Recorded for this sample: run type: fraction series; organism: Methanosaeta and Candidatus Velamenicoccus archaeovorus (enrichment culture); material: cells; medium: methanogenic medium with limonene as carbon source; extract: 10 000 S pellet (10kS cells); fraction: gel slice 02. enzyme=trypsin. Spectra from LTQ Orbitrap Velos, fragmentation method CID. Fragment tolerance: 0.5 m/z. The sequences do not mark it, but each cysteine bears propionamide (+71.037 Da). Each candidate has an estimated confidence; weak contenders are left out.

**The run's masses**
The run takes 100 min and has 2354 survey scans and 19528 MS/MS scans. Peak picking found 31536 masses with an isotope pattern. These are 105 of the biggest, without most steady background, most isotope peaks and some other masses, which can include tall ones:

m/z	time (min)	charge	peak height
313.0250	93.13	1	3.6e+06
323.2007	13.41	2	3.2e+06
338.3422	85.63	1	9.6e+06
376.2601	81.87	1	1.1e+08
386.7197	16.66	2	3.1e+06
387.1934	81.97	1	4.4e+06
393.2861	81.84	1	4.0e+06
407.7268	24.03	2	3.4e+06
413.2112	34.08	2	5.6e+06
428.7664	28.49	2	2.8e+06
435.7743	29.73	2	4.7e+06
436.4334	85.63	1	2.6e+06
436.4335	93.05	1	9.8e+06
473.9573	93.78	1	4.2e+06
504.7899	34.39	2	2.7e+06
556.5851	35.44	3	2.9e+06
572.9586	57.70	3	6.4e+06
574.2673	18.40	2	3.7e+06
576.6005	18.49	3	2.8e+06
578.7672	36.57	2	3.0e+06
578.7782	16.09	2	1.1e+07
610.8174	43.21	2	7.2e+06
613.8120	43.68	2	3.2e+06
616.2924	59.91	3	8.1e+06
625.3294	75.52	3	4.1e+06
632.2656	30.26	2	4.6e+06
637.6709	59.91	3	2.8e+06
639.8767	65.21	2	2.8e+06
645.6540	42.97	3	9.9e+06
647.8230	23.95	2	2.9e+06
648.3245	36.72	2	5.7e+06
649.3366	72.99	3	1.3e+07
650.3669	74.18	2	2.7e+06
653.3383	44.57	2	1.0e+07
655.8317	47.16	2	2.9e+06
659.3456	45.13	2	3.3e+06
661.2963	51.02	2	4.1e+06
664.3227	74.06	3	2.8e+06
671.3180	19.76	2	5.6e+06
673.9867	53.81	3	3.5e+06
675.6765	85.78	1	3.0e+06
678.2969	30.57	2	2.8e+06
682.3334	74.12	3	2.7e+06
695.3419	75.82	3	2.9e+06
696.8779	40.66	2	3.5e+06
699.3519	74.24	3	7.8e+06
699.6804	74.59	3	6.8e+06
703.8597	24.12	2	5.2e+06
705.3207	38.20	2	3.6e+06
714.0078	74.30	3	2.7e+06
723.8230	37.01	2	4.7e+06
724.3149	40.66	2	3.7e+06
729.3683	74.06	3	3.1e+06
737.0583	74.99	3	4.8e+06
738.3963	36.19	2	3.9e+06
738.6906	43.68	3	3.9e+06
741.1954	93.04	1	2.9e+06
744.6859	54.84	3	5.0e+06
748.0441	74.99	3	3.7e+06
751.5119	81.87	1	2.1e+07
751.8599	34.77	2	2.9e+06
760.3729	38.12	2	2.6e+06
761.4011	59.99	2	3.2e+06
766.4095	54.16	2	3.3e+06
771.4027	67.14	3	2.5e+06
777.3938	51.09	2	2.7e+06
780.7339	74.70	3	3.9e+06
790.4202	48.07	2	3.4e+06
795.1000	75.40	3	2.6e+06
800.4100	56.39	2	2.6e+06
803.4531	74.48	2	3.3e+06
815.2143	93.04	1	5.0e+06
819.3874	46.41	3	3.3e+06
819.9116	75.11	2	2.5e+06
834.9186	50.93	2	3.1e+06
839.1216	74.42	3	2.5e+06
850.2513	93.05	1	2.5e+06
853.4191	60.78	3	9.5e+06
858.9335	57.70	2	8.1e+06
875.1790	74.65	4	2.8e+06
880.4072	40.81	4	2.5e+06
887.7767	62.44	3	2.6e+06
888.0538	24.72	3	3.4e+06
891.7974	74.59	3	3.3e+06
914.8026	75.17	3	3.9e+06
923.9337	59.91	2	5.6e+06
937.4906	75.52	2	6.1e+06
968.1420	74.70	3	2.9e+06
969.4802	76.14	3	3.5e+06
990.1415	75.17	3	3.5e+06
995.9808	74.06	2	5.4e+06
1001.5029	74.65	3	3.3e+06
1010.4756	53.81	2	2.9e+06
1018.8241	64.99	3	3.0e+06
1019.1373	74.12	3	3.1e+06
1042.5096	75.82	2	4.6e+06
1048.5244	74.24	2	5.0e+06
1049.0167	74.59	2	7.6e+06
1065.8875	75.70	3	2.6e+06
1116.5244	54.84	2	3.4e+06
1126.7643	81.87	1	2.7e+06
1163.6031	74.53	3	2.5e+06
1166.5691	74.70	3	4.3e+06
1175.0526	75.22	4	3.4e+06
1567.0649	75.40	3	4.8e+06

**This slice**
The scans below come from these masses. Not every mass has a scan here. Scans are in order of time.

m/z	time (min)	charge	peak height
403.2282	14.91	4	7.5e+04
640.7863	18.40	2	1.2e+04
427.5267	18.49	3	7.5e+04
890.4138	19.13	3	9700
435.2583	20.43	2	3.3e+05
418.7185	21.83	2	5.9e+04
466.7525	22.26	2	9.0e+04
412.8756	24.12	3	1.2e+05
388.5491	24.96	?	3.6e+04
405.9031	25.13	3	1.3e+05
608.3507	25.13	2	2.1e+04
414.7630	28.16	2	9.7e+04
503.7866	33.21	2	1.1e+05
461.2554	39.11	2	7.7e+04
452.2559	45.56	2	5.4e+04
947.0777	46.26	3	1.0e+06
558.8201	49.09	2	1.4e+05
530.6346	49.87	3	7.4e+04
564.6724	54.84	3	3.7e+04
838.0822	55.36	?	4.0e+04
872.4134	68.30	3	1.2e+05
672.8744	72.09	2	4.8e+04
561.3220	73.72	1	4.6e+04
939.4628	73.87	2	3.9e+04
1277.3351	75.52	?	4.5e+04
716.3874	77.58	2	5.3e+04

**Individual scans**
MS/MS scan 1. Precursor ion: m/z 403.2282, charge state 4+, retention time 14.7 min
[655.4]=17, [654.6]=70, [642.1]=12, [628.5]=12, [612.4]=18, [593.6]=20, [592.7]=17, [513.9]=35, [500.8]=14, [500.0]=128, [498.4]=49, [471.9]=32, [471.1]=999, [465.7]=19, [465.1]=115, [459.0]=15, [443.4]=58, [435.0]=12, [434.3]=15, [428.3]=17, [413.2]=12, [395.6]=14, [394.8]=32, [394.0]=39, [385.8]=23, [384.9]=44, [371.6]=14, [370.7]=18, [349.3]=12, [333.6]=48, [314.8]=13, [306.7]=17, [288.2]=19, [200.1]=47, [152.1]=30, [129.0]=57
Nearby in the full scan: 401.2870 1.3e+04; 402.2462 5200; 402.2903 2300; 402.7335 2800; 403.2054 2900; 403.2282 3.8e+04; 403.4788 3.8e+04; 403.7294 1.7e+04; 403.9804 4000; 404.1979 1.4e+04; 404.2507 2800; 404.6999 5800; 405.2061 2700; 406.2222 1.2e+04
Labelled peaks: 152.1: y2^2; 443.4: y7^2; 500.0: y8^2; 333.6: y8^3; 471.1: y12^3; 513.9: y13^3; 200.1: b2; 654.6: b12^2; 465.1: b5-H2O or y12-H2O^3
Rank 1: AKPEGEIEKPIDRK - 0.99

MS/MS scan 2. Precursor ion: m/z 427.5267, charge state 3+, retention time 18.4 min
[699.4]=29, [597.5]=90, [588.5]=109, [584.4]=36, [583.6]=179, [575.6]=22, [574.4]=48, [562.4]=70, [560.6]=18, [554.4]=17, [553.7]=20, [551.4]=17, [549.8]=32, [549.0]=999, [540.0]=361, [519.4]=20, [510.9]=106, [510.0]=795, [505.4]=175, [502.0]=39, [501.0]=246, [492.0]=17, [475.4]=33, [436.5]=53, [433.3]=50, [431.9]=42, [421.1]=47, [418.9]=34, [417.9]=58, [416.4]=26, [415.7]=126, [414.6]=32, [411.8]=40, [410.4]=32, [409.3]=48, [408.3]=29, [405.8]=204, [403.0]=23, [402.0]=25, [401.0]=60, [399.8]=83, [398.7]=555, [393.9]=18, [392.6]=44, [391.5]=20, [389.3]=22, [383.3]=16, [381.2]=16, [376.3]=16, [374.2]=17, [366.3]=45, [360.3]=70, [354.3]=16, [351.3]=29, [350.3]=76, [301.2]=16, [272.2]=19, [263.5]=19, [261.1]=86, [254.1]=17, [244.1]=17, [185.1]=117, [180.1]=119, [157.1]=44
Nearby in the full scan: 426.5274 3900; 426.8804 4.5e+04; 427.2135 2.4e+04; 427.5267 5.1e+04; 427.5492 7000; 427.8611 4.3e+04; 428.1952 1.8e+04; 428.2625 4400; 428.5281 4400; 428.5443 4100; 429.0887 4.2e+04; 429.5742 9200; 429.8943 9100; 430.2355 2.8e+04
Labelled peaks: 433.3: y5; 562.4: y6; 699.4: y7; 350.3: y7^2; 431.9: y8^2; 505.4: y9^2; 549.0: y10^2; 597.5: y11^2; 398.7: y11^3; 185.1: b2; 540.0: y10-H2O^2; 588.5: y11-H2O^2; 415.7: b7-H2O^2
Rank 1: SPSFYHEGSGGR - 0.99

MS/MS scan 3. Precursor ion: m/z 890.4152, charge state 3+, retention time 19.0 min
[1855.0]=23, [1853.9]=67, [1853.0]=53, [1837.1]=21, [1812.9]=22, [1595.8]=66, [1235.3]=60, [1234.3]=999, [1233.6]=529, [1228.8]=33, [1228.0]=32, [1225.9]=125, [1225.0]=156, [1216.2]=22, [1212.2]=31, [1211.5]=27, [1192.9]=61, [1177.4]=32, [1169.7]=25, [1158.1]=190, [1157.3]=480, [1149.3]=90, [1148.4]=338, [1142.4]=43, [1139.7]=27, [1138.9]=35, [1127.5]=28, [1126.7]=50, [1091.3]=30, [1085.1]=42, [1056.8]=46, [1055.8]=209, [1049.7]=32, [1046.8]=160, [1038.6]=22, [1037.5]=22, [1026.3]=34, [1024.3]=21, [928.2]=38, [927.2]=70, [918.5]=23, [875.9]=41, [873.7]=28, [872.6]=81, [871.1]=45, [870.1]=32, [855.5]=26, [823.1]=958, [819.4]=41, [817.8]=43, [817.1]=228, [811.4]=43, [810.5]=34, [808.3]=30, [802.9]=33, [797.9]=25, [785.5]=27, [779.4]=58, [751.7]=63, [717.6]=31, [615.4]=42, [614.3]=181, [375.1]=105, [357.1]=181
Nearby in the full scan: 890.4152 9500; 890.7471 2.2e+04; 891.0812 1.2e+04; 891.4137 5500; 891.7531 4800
Labelled peaks: nothing assigned
Rank 1: no peptide assigned

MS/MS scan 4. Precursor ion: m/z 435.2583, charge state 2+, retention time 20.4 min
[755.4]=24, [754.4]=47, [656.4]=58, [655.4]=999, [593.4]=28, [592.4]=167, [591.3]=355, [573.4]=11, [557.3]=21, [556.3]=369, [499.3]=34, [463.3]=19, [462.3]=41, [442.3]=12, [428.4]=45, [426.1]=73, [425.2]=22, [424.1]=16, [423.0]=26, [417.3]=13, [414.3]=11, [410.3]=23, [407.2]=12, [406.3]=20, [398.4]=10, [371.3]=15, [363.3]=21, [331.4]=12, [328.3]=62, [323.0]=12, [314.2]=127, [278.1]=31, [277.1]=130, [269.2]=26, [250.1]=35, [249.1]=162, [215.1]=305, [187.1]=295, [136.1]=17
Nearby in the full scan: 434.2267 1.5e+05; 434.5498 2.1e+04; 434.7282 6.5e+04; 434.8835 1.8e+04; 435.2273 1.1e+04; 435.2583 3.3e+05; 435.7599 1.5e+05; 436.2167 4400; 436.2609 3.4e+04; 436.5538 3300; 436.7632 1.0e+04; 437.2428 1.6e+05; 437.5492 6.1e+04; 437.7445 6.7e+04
Labelled peaks: 428.4: y4; 499.3: y5; 556.3: y6; 655.4: y7; 328.3: y7^2; 215.1: b2; 314.2: b3; 410.3: y4-H2O; 425.2: b5-NH3; 187.1: a2; 557.3: y6 isotope; 656.4: y7 isotope
Rank 1: TLVGAPSPK - 0.99

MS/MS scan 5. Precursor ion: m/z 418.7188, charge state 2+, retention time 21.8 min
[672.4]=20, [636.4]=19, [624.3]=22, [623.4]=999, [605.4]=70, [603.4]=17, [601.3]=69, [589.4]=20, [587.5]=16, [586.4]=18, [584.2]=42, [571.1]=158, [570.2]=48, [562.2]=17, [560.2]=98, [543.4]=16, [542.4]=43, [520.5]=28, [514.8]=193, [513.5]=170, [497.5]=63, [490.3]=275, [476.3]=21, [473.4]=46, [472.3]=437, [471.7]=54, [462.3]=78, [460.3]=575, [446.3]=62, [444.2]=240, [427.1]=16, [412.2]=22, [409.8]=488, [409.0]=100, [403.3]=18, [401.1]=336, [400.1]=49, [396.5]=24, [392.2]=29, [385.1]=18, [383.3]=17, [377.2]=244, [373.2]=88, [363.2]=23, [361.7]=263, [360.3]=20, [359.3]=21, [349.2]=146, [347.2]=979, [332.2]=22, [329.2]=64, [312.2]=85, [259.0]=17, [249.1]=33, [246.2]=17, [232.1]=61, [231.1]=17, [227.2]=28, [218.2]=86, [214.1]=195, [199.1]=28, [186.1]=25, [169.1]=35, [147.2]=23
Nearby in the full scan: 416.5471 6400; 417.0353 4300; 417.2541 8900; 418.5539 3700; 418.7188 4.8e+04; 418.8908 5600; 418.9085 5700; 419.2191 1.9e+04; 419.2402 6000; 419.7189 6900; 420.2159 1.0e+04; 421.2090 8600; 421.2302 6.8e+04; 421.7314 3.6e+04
Labelled peaks: 232.1: y2; 347.2: y3; 460.3: y4; 623.4: y5; 312.2: y5^2; 361.7: y6^2; 214.1: b3; 377.2: b4; 490.3: b5; 329.2: y3-H2O; 359.3: b4-H2O; 472.3: b5-H2O; 186.1: a3; 462.3: a5; 409.8: precursor-H2O^2; 473.4: b5-H2O isotope; 624.3: y5 isotope
Rank 1: GGVYIDGR - 0.70 / another sequence or form - 0.30

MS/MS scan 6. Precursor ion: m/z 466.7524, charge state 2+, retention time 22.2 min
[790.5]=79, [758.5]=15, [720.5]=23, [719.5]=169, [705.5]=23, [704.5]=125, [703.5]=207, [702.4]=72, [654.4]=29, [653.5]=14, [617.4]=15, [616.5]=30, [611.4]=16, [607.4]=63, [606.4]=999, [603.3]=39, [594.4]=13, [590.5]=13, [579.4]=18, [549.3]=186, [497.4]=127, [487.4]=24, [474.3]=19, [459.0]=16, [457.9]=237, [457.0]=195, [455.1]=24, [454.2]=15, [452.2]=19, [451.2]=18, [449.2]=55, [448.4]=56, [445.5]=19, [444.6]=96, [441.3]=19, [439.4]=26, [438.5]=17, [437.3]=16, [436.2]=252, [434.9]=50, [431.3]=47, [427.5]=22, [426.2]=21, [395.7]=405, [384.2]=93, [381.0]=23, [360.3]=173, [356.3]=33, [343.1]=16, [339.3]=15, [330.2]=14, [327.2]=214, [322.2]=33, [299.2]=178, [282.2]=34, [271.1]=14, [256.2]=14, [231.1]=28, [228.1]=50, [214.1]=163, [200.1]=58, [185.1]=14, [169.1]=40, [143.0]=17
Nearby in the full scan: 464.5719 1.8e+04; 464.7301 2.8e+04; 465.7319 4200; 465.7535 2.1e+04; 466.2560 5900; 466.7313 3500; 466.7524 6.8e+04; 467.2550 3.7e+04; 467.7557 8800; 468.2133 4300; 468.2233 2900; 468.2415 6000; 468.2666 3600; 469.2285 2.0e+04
Labelled peaks: 322.2: y2; 436.2: y3; 549.3: y4; 606.4: y5; 719.5: y6; 360.3: y6^2; 790.5: y7; 395.7: y7^2; 431.3: y8^2; 214.1: b3; 327.2: b4; 384.2: b5; 497.4: b6; 702.4: y6-NH3; 356.3: a5; 457.9: precursor-H2O^2; 437.3: y3 isotope; 607.4: y5 isotope; 720.5: y6 isotope
Rank 1: AAALGLNM[+15.9949]R - 0.99

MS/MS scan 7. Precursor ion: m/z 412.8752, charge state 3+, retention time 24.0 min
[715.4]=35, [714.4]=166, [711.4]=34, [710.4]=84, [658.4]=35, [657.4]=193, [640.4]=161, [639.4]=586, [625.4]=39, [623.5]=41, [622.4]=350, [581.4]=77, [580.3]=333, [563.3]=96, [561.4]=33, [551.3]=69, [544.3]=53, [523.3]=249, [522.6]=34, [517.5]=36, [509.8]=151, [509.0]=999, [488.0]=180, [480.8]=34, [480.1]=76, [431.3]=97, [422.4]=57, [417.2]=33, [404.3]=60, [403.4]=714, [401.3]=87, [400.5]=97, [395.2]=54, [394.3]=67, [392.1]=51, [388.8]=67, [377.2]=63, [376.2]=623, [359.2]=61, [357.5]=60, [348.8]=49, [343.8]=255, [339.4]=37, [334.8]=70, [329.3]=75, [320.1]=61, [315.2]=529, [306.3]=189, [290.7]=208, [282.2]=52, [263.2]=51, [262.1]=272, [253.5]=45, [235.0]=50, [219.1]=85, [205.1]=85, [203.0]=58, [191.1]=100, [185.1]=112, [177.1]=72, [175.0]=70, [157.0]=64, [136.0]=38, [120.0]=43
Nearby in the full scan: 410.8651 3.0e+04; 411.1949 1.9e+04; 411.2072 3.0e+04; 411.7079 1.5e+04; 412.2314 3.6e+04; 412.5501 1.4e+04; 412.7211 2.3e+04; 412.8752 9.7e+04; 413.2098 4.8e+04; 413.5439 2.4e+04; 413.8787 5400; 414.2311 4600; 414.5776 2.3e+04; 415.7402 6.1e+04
Labelled peaks: 262.1: y2; 376.2: y3; 523.3: y4; 580.3: y5; 290.7: y5^2; 488.0: y9^2; 544.3: b5; 657.4: b6; 329.3: b6^2; 714.4: b7; 431.3: b8^2; 563.3: y5-NH3; 639.4: b6-H2O; 377.2: y3 isotope; 581.4: y5 isotope; 640.4: b6-H2O isotope; 658.4: b6 isotope; 715.4: b7 isotope
Rank 1: YVHGSIGFNSR - 0.99

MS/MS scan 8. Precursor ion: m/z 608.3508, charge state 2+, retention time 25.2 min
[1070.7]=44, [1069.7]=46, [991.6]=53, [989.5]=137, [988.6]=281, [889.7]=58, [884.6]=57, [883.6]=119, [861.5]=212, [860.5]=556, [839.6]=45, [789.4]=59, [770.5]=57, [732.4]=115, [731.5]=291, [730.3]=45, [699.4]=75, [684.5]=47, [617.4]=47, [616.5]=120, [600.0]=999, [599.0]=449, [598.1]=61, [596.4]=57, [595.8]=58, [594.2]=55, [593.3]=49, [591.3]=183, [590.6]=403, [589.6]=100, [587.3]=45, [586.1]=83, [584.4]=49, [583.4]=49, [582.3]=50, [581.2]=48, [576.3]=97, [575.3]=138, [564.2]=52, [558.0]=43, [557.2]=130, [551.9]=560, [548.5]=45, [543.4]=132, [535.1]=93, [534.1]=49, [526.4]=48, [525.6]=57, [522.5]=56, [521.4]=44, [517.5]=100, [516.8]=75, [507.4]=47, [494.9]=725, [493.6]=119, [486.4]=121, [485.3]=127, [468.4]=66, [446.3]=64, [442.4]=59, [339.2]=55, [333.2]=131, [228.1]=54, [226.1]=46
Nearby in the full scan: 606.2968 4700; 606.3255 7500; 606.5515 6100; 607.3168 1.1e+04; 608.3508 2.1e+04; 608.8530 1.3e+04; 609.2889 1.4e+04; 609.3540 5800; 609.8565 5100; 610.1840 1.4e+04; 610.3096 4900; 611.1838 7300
Labelled peaks: 333.2: y3; 446.3: y4; 517.5: y5; 616.5: y6; 731.5: y7; 860.5: y8; 988.6: y9; 494.9: y9^2; 551.9: y10^2; 228.1: b2; 485.3: b4; 699.4: b6; 770.5: b7; 883.6: b8; 1069.7: b10; 339.2: b3-NH3; 468.4: b4-NH3; 582.3: b5-H2O; 599.0: precursor-H2O^2; 617.4: y6 isotope; 732.4: y7 isotope; 861.5: y8 isotope; 884.6: b8 isotope; 989.5: y9 isotope
Rank 1: INKEDVAISVK - 0.99

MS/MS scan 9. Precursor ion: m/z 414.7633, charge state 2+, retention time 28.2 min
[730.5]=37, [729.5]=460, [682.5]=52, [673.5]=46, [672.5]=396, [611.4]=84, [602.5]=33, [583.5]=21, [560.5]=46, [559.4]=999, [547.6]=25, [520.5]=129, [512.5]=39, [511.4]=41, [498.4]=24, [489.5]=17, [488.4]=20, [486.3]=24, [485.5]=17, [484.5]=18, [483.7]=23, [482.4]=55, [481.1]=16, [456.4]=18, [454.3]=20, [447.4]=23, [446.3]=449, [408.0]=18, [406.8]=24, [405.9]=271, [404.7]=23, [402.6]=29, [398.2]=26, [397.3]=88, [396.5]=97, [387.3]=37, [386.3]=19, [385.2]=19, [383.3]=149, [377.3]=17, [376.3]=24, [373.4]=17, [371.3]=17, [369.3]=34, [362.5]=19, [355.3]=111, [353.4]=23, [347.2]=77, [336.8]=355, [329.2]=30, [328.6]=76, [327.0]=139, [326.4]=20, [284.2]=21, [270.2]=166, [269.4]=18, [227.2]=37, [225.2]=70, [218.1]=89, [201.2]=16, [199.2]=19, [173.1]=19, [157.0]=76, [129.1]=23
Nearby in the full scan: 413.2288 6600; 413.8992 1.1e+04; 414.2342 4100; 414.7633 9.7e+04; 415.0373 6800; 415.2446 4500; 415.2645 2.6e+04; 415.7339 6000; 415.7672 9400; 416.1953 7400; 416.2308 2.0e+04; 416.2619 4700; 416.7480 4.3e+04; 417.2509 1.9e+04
Labelled peaks: 218.1: y2; 347.2: y3; 446.3: y4; 559.4: y5; 672.5: y6; 336.8: y6^2; 729.5: y7; 157.0: b2; 270.2: b3; 383.3: b4; 482.4: b5; 611.4: b6; 682.5: b7; 329.2: y3-H2O; 355.3: a4; 405.9: precursor-H2O^2; 447.4: y4 isotope; 560.5: y5 isotope; 673.5: y6 isotope; 730.5: y7 isotope
Rank 1: VGIIVEAK - 0.99

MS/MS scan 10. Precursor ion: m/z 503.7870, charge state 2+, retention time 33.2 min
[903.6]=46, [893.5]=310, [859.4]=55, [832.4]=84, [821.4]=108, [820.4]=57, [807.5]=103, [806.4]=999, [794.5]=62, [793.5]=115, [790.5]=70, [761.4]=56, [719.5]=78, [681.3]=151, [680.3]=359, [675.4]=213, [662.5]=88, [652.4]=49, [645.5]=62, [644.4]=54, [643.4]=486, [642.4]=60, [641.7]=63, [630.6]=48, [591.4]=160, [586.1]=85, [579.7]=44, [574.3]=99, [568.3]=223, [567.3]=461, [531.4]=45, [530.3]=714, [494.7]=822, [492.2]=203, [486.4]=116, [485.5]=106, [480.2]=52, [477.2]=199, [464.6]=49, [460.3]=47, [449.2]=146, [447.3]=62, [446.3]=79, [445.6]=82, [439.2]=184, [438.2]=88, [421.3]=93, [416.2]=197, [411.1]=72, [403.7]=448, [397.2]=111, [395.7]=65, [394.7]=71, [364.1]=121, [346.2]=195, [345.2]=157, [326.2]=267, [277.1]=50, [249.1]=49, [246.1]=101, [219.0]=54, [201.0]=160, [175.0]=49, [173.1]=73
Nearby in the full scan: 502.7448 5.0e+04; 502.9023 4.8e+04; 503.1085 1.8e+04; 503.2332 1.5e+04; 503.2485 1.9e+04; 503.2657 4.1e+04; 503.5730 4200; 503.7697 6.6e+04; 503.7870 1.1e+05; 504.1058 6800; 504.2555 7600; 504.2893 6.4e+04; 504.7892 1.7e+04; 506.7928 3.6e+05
Labelled peaks: 175.0: y1; 246.1: y2; 345.2: y3; 416.2: y4; 530.3: y5; 643.4: y6; 806.4: y7; 403.7: y7^2; 893.5: y8; 201.0: b2; 364.1: b3; 477.2: b4; 591.4: b5; 761.4: b7; 832.4: b8; 346.2: b3-H2O; 574.3: b5-NH3; 173.1: a2; 449.2: a4; 494.7: precursor-H2O^2; 531.4: y5 isotope; 807.5: y7 isotope
Rank 1: ISYINAVAR - 0.99

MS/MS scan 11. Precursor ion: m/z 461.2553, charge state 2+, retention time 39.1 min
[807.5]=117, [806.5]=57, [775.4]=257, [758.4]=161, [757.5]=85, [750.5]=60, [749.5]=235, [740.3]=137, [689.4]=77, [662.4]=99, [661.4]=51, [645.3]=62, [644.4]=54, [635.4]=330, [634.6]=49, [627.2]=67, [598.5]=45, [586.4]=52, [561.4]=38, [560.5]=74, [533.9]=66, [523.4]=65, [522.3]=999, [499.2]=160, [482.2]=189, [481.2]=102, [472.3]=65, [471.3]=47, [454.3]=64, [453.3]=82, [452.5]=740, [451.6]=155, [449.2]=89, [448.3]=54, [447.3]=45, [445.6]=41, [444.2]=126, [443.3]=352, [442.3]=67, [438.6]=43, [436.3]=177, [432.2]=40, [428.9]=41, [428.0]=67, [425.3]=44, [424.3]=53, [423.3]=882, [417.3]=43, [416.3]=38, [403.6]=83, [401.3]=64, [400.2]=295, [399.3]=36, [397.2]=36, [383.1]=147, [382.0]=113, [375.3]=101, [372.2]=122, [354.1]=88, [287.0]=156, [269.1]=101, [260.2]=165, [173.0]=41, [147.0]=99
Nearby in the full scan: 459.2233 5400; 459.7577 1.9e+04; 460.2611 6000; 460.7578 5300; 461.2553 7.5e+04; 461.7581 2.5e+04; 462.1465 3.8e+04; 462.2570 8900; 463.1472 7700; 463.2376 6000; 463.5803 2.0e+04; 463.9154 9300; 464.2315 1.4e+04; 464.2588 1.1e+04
Labelled peaks: 147.0: y1; 260.2: y2; 423.3: y3; 522.3: y4; 635.4: y5; 749.5: y6; 375.3: y6^2; 806.5: y7; 173.0: b2; 287.0: b3; 400.2: b4; 499.2: b5; 662.4: b6; 775.4: b7; 269.1: b3-H2O; 383.1: b4-NH3; 481.2: b5-H2O; 482.2: b5-NH3; 644.4: b6-H2O; 645.3: b6-NH3; 757.5: b7-H2O; 758.4: b7-NH3; 372.2: a4; 471.3: a5; 452.5: precursor-H2O^2; 401.3: b4 isotope; 424.3: y3 isotope; 523.4: y4 isotope; 750.5: y6 isotope
Rank 1: N[+0.9840]GNLVYLK - 0.95

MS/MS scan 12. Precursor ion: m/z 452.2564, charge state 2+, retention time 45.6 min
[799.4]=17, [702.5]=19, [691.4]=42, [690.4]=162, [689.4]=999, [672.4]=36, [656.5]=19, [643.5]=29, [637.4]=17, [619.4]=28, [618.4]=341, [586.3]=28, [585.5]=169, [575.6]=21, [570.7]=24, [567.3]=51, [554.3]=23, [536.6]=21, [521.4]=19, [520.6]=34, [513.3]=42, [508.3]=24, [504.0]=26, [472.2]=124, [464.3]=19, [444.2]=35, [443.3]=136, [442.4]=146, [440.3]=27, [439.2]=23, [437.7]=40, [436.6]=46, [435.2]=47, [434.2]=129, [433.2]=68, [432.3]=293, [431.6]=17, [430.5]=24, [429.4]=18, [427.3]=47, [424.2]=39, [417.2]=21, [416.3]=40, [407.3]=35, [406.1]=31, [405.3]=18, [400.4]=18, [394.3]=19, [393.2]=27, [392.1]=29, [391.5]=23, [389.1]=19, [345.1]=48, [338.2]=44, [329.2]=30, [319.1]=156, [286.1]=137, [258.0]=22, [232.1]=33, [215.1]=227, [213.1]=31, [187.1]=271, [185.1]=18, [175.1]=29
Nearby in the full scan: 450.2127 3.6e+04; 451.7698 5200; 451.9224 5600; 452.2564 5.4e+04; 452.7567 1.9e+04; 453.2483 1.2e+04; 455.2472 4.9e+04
Labelled peaks: 175.1: y1; 232.1: y2; 319.1: y3; 432.3: y4; 618.4: y5; 689.4: y6; 345.1: y6^2; 286.1: b3; 472.2: b4; 585.5: b5; 567.3: b5-H2O; 187.1: a2; 215.1: b2 or y2-NH3; 433.2: y4 isotope; 586.3: b5 isotope; 619.4: y5 isotope; 690.4: y6 isotope
Rank 1: TLAWLSGR - 0.99

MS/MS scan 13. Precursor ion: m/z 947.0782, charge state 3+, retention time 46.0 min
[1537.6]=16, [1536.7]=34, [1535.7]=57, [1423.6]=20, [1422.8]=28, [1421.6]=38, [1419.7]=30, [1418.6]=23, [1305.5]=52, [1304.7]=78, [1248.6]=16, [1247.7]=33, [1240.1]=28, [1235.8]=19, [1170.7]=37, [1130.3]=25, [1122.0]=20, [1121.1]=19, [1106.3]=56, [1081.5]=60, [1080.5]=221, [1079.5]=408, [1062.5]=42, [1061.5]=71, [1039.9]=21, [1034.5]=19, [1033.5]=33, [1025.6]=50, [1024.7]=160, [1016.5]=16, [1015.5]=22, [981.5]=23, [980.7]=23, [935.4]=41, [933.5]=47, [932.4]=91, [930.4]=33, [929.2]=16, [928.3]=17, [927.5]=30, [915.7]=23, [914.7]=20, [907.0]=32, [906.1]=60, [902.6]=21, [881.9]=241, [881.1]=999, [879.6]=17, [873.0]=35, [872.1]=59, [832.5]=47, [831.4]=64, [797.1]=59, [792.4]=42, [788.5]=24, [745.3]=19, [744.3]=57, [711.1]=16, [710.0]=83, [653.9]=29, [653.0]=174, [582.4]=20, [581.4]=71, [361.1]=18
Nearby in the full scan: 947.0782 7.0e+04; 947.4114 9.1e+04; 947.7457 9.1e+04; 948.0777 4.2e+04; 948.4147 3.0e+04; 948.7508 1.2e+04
Labelled peaks: nothing assigned
Rank 1: unknown

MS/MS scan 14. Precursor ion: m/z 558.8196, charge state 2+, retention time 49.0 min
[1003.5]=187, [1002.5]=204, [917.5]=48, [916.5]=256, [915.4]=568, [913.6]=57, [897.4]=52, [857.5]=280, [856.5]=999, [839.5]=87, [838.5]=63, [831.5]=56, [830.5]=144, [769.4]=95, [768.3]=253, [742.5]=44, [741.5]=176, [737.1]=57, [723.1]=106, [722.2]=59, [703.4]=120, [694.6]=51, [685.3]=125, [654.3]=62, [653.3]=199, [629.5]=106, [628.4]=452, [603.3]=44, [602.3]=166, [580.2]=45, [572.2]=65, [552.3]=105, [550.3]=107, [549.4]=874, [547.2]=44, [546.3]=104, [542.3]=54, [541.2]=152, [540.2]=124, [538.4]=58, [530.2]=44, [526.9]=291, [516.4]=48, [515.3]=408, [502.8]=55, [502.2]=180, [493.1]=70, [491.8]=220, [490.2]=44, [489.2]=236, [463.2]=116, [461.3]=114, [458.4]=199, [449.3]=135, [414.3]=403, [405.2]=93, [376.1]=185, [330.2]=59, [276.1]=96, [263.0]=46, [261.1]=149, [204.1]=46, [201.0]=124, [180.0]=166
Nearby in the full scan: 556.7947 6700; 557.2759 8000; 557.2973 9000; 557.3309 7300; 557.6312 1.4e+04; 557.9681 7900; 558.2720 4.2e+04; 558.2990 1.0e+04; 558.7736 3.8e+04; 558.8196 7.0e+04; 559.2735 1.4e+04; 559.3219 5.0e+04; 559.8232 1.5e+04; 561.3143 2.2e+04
Labelled peaks: 204.1: y2; 414.3: y4; 515.3: y5; 628.4: y6; 741.5: y7; 856.5: y8; 1003.5: y9; 261.1: b2; 376.1: b3; 489.2: b4; 602.3: b5; 703.4: b6; 913.6: b8; 838.5: y8-H2O; 839.5: y8-NH3; 685.3: b6-H2O; 461.3: a4; 549.4: precursor-H2O^2; 490.2: b4 isotope; 516.4: y5 isotope; 603.3: b5 isotope; 629.5: y6 isotope; 742.5: y7 isotope; 857.5: y8 isotope
Rank 1: IM[+15.9949]DLLTPIGK - 0.99

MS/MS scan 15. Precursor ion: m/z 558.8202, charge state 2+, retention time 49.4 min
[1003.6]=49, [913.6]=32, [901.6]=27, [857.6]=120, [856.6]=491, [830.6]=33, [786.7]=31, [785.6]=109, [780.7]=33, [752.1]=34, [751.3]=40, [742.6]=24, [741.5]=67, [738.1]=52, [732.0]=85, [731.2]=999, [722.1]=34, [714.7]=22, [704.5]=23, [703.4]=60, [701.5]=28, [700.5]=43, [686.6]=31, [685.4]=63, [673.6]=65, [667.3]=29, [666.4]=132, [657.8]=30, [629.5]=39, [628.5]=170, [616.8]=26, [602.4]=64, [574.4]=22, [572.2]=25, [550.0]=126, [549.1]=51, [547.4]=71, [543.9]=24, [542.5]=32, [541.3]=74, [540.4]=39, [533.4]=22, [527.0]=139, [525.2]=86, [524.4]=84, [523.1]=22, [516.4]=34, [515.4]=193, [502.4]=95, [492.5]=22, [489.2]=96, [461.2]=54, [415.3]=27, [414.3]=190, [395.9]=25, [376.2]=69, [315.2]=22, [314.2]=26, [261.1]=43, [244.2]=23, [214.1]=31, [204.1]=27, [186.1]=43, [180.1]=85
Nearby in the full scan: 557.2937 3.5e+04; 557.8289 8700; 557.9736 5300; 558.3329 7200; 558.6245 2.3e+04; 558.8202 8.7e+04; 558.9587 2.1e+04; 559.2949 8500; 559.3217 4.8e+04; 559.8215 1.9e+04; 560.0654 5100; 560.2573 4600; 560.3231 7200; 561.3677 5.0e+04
Same precursor as scan 14 and at about the same time. The peaks in common include that scan's b8, y2, y4, y5, y6, y7, y8 and y9.
Labelled peaks: 204.1: y2; 414.3: y4; 515.4: y5; 628.5: y6; 741.5: y7; 856.6: y8; 1003.6: y9; 502.4: y9^2; 261.1: b2; 376.2: b3; 489.2: b4; 602.4: b5; 703.4: b6; 913.6: b8; 186.1: y2-H2O; 685.4: b6-H2O; 461.2: a4; 574.4: a5; 550.0: precursor-H2O^2; 415.3: y4 isotope; 516.4: y5 isotope; 629.5: y6 isotope; 704.5: b6 isotope; 742.6: y7 isotope; 857.6: y8 isotope
Rank 1: IM[+15.9949]DLLTPIGK - 0.99

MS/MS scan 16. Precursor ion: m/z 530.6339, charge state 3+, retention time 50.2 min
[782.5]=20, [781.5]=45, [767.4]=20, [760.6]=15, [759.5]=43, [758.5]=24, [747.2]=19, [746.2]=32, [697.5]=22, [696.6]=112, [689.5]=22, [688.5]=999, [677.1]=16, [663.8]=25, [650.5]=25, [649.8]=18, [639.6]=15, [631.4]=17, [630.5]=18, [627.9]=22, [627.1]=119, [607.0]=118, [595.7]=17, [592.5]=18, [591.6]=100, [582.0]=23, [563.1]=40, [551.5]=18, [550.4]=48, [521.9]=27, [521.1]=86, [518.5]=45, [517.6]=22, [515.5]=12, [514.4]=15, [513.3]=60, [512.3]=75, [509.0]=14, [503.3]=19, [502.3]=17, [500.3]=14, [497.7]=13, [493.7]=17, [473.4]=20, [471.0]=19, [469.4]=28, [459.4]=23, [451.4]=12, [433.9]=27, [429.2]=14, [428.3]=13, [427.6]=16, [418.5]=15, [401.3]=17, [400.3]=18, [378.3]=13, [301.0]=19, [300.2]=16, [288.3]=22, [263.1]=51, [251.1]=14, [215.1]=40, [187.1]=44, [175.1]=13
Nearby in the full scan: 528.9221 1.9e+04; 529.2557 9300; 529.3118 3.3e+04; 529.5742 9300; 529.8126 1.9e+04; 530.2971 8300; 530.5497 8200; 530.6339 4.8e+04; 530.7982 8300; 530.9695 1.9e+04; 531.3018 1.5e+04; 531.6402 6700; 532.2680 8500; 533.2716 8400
Labelled peaks: 550.4: y9^2; 607.0: y10^2; 688.5: y11^2; 215.1: b2; 473.4: b4-H2O; 187.1: a2
Rank 1: TLYILDETKIPQR - 0.99

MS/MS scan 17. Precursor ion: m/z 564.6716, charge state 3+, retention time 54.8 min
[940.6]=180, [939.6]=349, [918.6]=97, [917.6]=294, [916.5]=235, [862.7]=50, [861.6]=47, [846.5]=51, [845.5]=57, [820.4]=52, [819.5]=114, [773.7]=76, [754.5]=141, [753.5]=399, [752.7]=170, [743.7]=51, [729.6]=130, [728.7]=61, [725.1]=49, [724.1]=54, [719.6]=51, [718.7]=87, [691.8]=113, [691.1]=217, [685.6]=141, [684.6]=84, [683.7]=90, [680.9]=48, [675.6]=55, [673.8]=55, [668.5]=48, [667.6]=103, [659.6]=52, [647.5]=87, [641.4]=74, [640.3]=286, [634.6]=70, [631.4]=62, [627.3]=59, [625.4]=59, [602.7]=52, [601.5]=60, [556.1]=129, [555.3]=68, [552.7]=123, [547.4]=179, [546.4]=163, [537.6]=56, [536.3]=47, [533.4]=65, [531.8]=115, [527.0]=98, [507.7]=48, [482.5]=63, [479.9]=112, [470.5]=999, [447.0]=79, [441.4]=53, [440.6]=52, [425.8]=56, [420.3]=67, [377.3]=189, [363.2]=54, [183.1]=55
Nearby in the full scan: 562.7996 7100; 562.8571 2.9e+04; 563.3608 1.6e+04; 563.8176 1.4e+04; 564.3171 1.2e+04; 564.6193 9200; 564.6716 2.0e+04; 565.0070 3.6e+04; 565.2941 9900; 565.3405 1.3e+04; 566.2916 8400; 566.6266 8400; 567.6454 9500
Labelled peaks: 601.5: y5; 729.6: y6; 939.6: y8; 470.5: y8^2; 527.0: y9^2; 718.7: y13^2; 640.3: b6; 753.5: b7; 377.3: b7^2; 425.8: b8^2; 482.5: b9^2; 546.4: b10^2; 641.4: b6 isotope; 754.5: b7 isotope; 940.6: y8 isotope
Rank 1: KQPTGQLPLQIDLLK - 0.99

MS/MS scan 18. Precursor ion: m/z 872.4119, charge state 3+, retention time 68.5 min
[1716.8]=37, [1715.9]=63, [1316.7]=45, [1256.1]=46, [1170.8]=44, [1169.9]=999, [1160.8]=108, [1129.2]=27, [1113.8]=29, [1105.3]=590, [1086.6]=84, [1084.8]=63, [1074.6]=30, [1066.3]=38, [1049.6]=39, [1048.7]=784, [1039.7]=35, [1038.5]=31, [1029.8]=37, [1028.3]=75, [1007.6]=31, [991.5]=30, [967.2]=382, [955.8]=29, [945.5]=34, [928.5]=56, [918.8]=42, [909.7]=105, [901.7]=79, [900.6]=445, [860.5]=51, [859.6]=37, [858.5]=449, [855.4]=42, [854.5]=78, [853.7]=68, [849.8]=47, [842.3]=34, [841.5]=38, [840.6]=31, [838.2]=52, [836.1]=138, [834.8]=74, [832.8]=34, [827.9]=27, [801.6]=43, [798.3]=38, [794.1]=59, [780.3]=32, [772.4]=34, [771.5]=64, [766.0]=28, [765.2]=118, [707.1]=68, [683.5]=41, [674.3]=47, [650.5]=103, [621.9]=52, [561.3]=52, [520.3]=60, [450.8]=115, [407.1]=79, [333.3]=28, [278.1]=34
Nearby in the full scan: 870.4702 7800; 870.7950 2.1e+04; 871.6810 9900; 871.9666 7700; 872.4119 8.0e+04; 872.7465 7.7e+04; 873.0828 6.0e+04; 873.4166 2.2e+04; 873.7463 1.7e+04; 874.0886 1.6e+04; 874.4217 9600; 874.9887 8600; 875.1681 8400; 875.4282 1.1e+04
Labelled peaks: 333.3: y3; 561.3: y5; 674.3: y6; 900.6: y8; 450.8: y8^2; 1086.6: y10; 621.9: y11^2; 650.5: y12^2; 707.1: y13^2; 771.5: y14^2; 836.1: y15^2; 909.7: y16^2; 967.2: y17^2; 1048.7: y18^2; 1105.3: y19^2; 1169.9: y20^2; 278.1: b2; 407.1: b3; 520.3: b4; 683.5: b5; 798.3: b6; 945.5: b7; 1074.6: b8; 1316.7: b10; 765.2: b12^2; 794.1: b13^2; 1715.9: b14; 858.5: b14^2; 1160.8: y20-H2O^2; 928.5: b7-NH3; 901.7: y8 isotope; 1716.8: b14 isotope
Rank 1: NYELYDFEELGRGEPEIIDTGR - 0.99

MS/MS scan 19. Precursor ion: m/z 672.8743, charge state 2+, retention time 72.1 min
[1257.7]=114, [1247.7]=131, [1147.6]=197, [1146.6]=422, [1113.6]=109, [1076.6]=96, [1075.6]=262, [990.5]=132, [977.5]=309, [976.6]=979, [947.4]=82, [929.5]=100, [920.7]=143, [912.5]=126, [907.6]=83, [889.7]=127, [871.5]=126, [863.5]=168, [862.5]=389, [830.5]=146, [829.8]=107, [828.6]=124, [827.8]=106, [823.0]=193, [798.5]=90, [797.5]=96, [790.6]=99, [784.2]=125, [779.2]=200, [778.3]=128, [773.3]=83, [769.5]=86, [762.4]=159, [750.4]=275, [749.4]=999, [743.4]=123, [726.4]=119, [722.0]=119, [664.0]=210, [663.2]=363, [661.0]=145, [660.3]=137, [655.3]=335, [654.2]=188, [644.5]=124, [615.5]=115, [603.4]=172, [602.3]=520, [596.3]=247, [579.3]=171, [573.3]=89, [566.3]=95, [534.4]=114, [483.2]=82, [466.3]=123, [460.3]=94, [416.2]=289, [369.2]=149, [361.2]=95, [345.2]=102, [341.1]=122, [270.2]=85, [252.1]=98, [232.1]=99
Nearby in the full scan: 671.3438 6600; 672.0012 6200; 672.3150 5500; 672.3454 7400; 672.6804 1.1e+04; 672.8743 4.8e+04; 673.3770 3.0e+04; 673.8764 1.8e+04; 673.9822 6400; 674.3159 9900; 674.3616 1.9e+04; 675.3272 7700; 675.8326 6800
Labelled peaks: 232.1: y2; 345.2: y3; 416.2: y4; 602.3: y5; 749.4: y6; 862.5: y7; 976.6: y8; 1075.6: y9; 1146.6: y10; 1247.7: y11; 270.2: b3; 369.2: b4; 483.2: b5; 596.3: b6; 743.4: b7; 929.5: b8; 1113.6: b10; 252.1: b3-H2O; 466.3: b5-NH3; 579.3: b6-NH3; 726.4: b7-NH3; 912.5: b8-NH3; 341.1: a4; 603.4: y5 isotope; 750.4: y6 isotope; 863.5: y7 isotope; 977.5: y8 isotope; 1076.6: y9 isotope; 1147.6: y10 isotope
Rank 1: PTAVNLFWALGR - 0.99

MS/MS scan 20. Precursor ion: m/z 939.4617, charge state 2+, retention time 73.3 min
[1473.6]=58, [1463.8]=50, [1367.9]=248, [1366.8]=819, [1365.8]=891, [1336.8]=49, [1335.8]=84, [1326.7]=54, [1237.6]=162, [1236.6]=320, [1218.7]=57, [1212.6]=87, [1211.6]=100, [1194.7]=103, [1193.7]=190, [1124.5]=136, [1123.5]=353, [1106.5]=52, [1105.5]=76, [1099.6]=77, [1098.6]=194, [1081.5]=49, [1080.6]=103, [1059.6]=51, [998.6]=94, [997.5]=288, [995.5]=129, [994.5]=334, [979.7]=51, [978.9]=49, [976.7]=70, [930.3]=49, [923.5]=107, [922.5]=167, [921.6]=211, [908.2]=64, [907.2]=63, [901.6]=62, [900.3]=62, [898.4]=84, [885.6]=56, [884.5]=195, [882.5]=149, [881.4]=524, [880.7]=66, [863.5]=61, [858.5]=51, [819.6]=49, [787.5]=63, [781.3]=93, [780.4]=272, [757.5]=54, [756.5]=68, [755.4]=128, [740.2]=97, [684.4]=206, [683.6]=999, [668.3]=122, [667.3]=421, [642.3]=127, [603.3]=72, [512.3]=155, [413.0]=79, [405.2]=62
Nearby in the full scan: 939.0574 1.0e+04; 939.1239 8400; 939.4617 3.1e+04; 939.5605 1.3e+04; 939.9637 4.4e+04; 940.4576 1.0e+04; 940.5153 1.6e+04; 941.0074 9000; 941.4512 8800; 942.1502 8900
Labelled peaks: 405.2: y3; 667.3: y5; 780.4: y6; 881.4: y7; 994.5: y8; 1123.5: y9; 1236.6: y10; 1335.8: y11; 1463.8: y12; 642.3: b6; 755.4: b7; 884.5: b8; 997.5: b9; 1098.6: b10; 1211.6: b11; 1326.7: b12; 863.5: y7-H2O; 1105.5: y9-H2O; 1218.7: y10-H2O; 979.7: b9-H2O; 1080.6: b10-H2O; 1193.7: b11-H2O; 668.3: y5 isotope; 756.5: b7 isotope; 781.3: y6 isotope; 882.5: y7 isotope; 885.6: b8 isotope; 995.5: y8 isotope; 998.6: b9 isotope; 1099.6: b10 isotope; 1124.5: y9 isotope; 1212.6: b11 isotope; 1237.6: y10 isotope; 1336.8: y11 isotope
Rank 1: GEVEQVLELTLDM[+15.9949]TER - 0.99

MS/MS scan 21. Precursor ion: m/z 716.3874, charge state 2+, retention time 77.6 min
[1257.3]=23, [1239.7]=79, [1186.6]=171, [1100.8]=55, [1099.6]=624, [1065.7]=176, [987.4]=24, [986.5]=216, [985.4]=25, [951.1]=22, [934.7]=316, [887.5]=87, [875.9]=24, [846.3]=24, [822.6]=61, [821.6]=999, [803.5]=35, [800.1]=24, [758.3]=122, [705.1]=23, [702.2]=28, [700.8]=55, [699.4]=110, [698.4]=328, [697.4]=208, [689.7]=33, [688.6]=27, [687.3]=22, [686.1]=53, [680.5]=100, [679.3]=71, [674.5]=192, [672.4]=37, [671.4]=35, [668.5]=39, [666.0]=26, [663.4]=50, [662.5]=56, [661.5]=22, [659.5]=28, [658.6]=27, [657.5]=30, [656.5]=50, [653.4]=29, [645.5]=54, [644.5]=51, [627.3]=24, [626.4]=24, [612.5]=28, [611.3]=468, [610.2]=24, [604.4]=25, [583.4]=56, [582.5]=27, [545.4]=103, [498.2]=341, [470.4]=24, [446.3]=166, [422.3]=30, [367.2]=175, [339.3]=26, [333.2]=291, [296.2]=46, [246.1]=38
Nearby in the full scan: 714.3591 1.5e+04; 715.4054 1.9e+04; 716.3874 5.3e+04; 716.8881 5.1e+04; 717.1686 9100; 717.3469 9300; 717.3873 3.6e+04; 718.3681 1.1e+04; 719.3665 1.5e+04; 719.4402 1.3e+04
Labelled peaks: 246.1: y2; 333.2: y3; 446.3: y4; 545.4: y5; 674.5: y6; 821.6: y7; 934.7: y8; 1065.7: y9; 604.4: y11^2; 296.2: b3; 367.2: b4; 498.2: b5; 611.3: b6; 758.3: b7; 887.5: b8; 986.5: b9; 1099.6: b10; 1186.6: b11; 656.5: y6-H2O; 803.5: y7-H2O; 1239.7: b12-H2O; 339.3: a4; 612.5: b6 isotope; 822.6: y7 isotope; 987.4: b9 isotope; 1100.8: b10 isotope
Rank 1: [-17.0265]-QIAAMIFEVISAR - 0.99

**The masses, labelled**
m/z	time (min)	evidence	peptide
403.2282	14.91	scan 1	AKPEGEIEKPIDRK
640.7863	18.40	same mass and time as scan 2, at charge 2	SPSFYHEGSGGR
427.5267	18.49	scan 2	SPSFYHEGSGGR
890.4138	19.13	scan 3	no label
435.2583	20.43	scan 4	TLVGAPSPK
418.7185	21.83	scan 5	GGVYIDGR (uncertain)
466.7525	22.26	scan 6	AAALGLNM[+15.9949]R
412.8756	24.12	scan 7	YVHGSIGFNSR
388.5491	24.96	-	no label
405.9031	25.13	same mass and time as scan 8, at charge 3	INKEDVAISVK
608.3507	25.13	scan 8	INKEDVAISVK
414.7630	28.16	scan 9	VGIIVEAK
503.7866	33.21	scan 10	ISYINAVAR
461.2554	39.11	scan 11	N[+0.9840]GNLVYLK
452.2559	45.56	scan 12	TLAWLSGR
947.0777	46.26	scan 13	no label
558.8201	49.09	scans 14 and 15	IM[+15.9949]DLLTPIGK
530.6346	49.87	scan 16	TLYILDETKIPQR
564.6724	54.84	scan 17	KQPTGQLPLQIDLLK
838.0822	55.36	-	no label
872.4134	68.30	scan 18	NYELYDFEELGRGEPEIIDTGR
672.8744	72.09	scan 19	PTAVNLFWALGR
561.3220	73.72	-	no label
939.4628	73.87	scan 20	GEVEQVLELTLDM[+15.9949]TER
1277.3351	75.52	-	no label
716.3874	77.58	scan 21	[-17.0265]-QIAAMIFEVISAR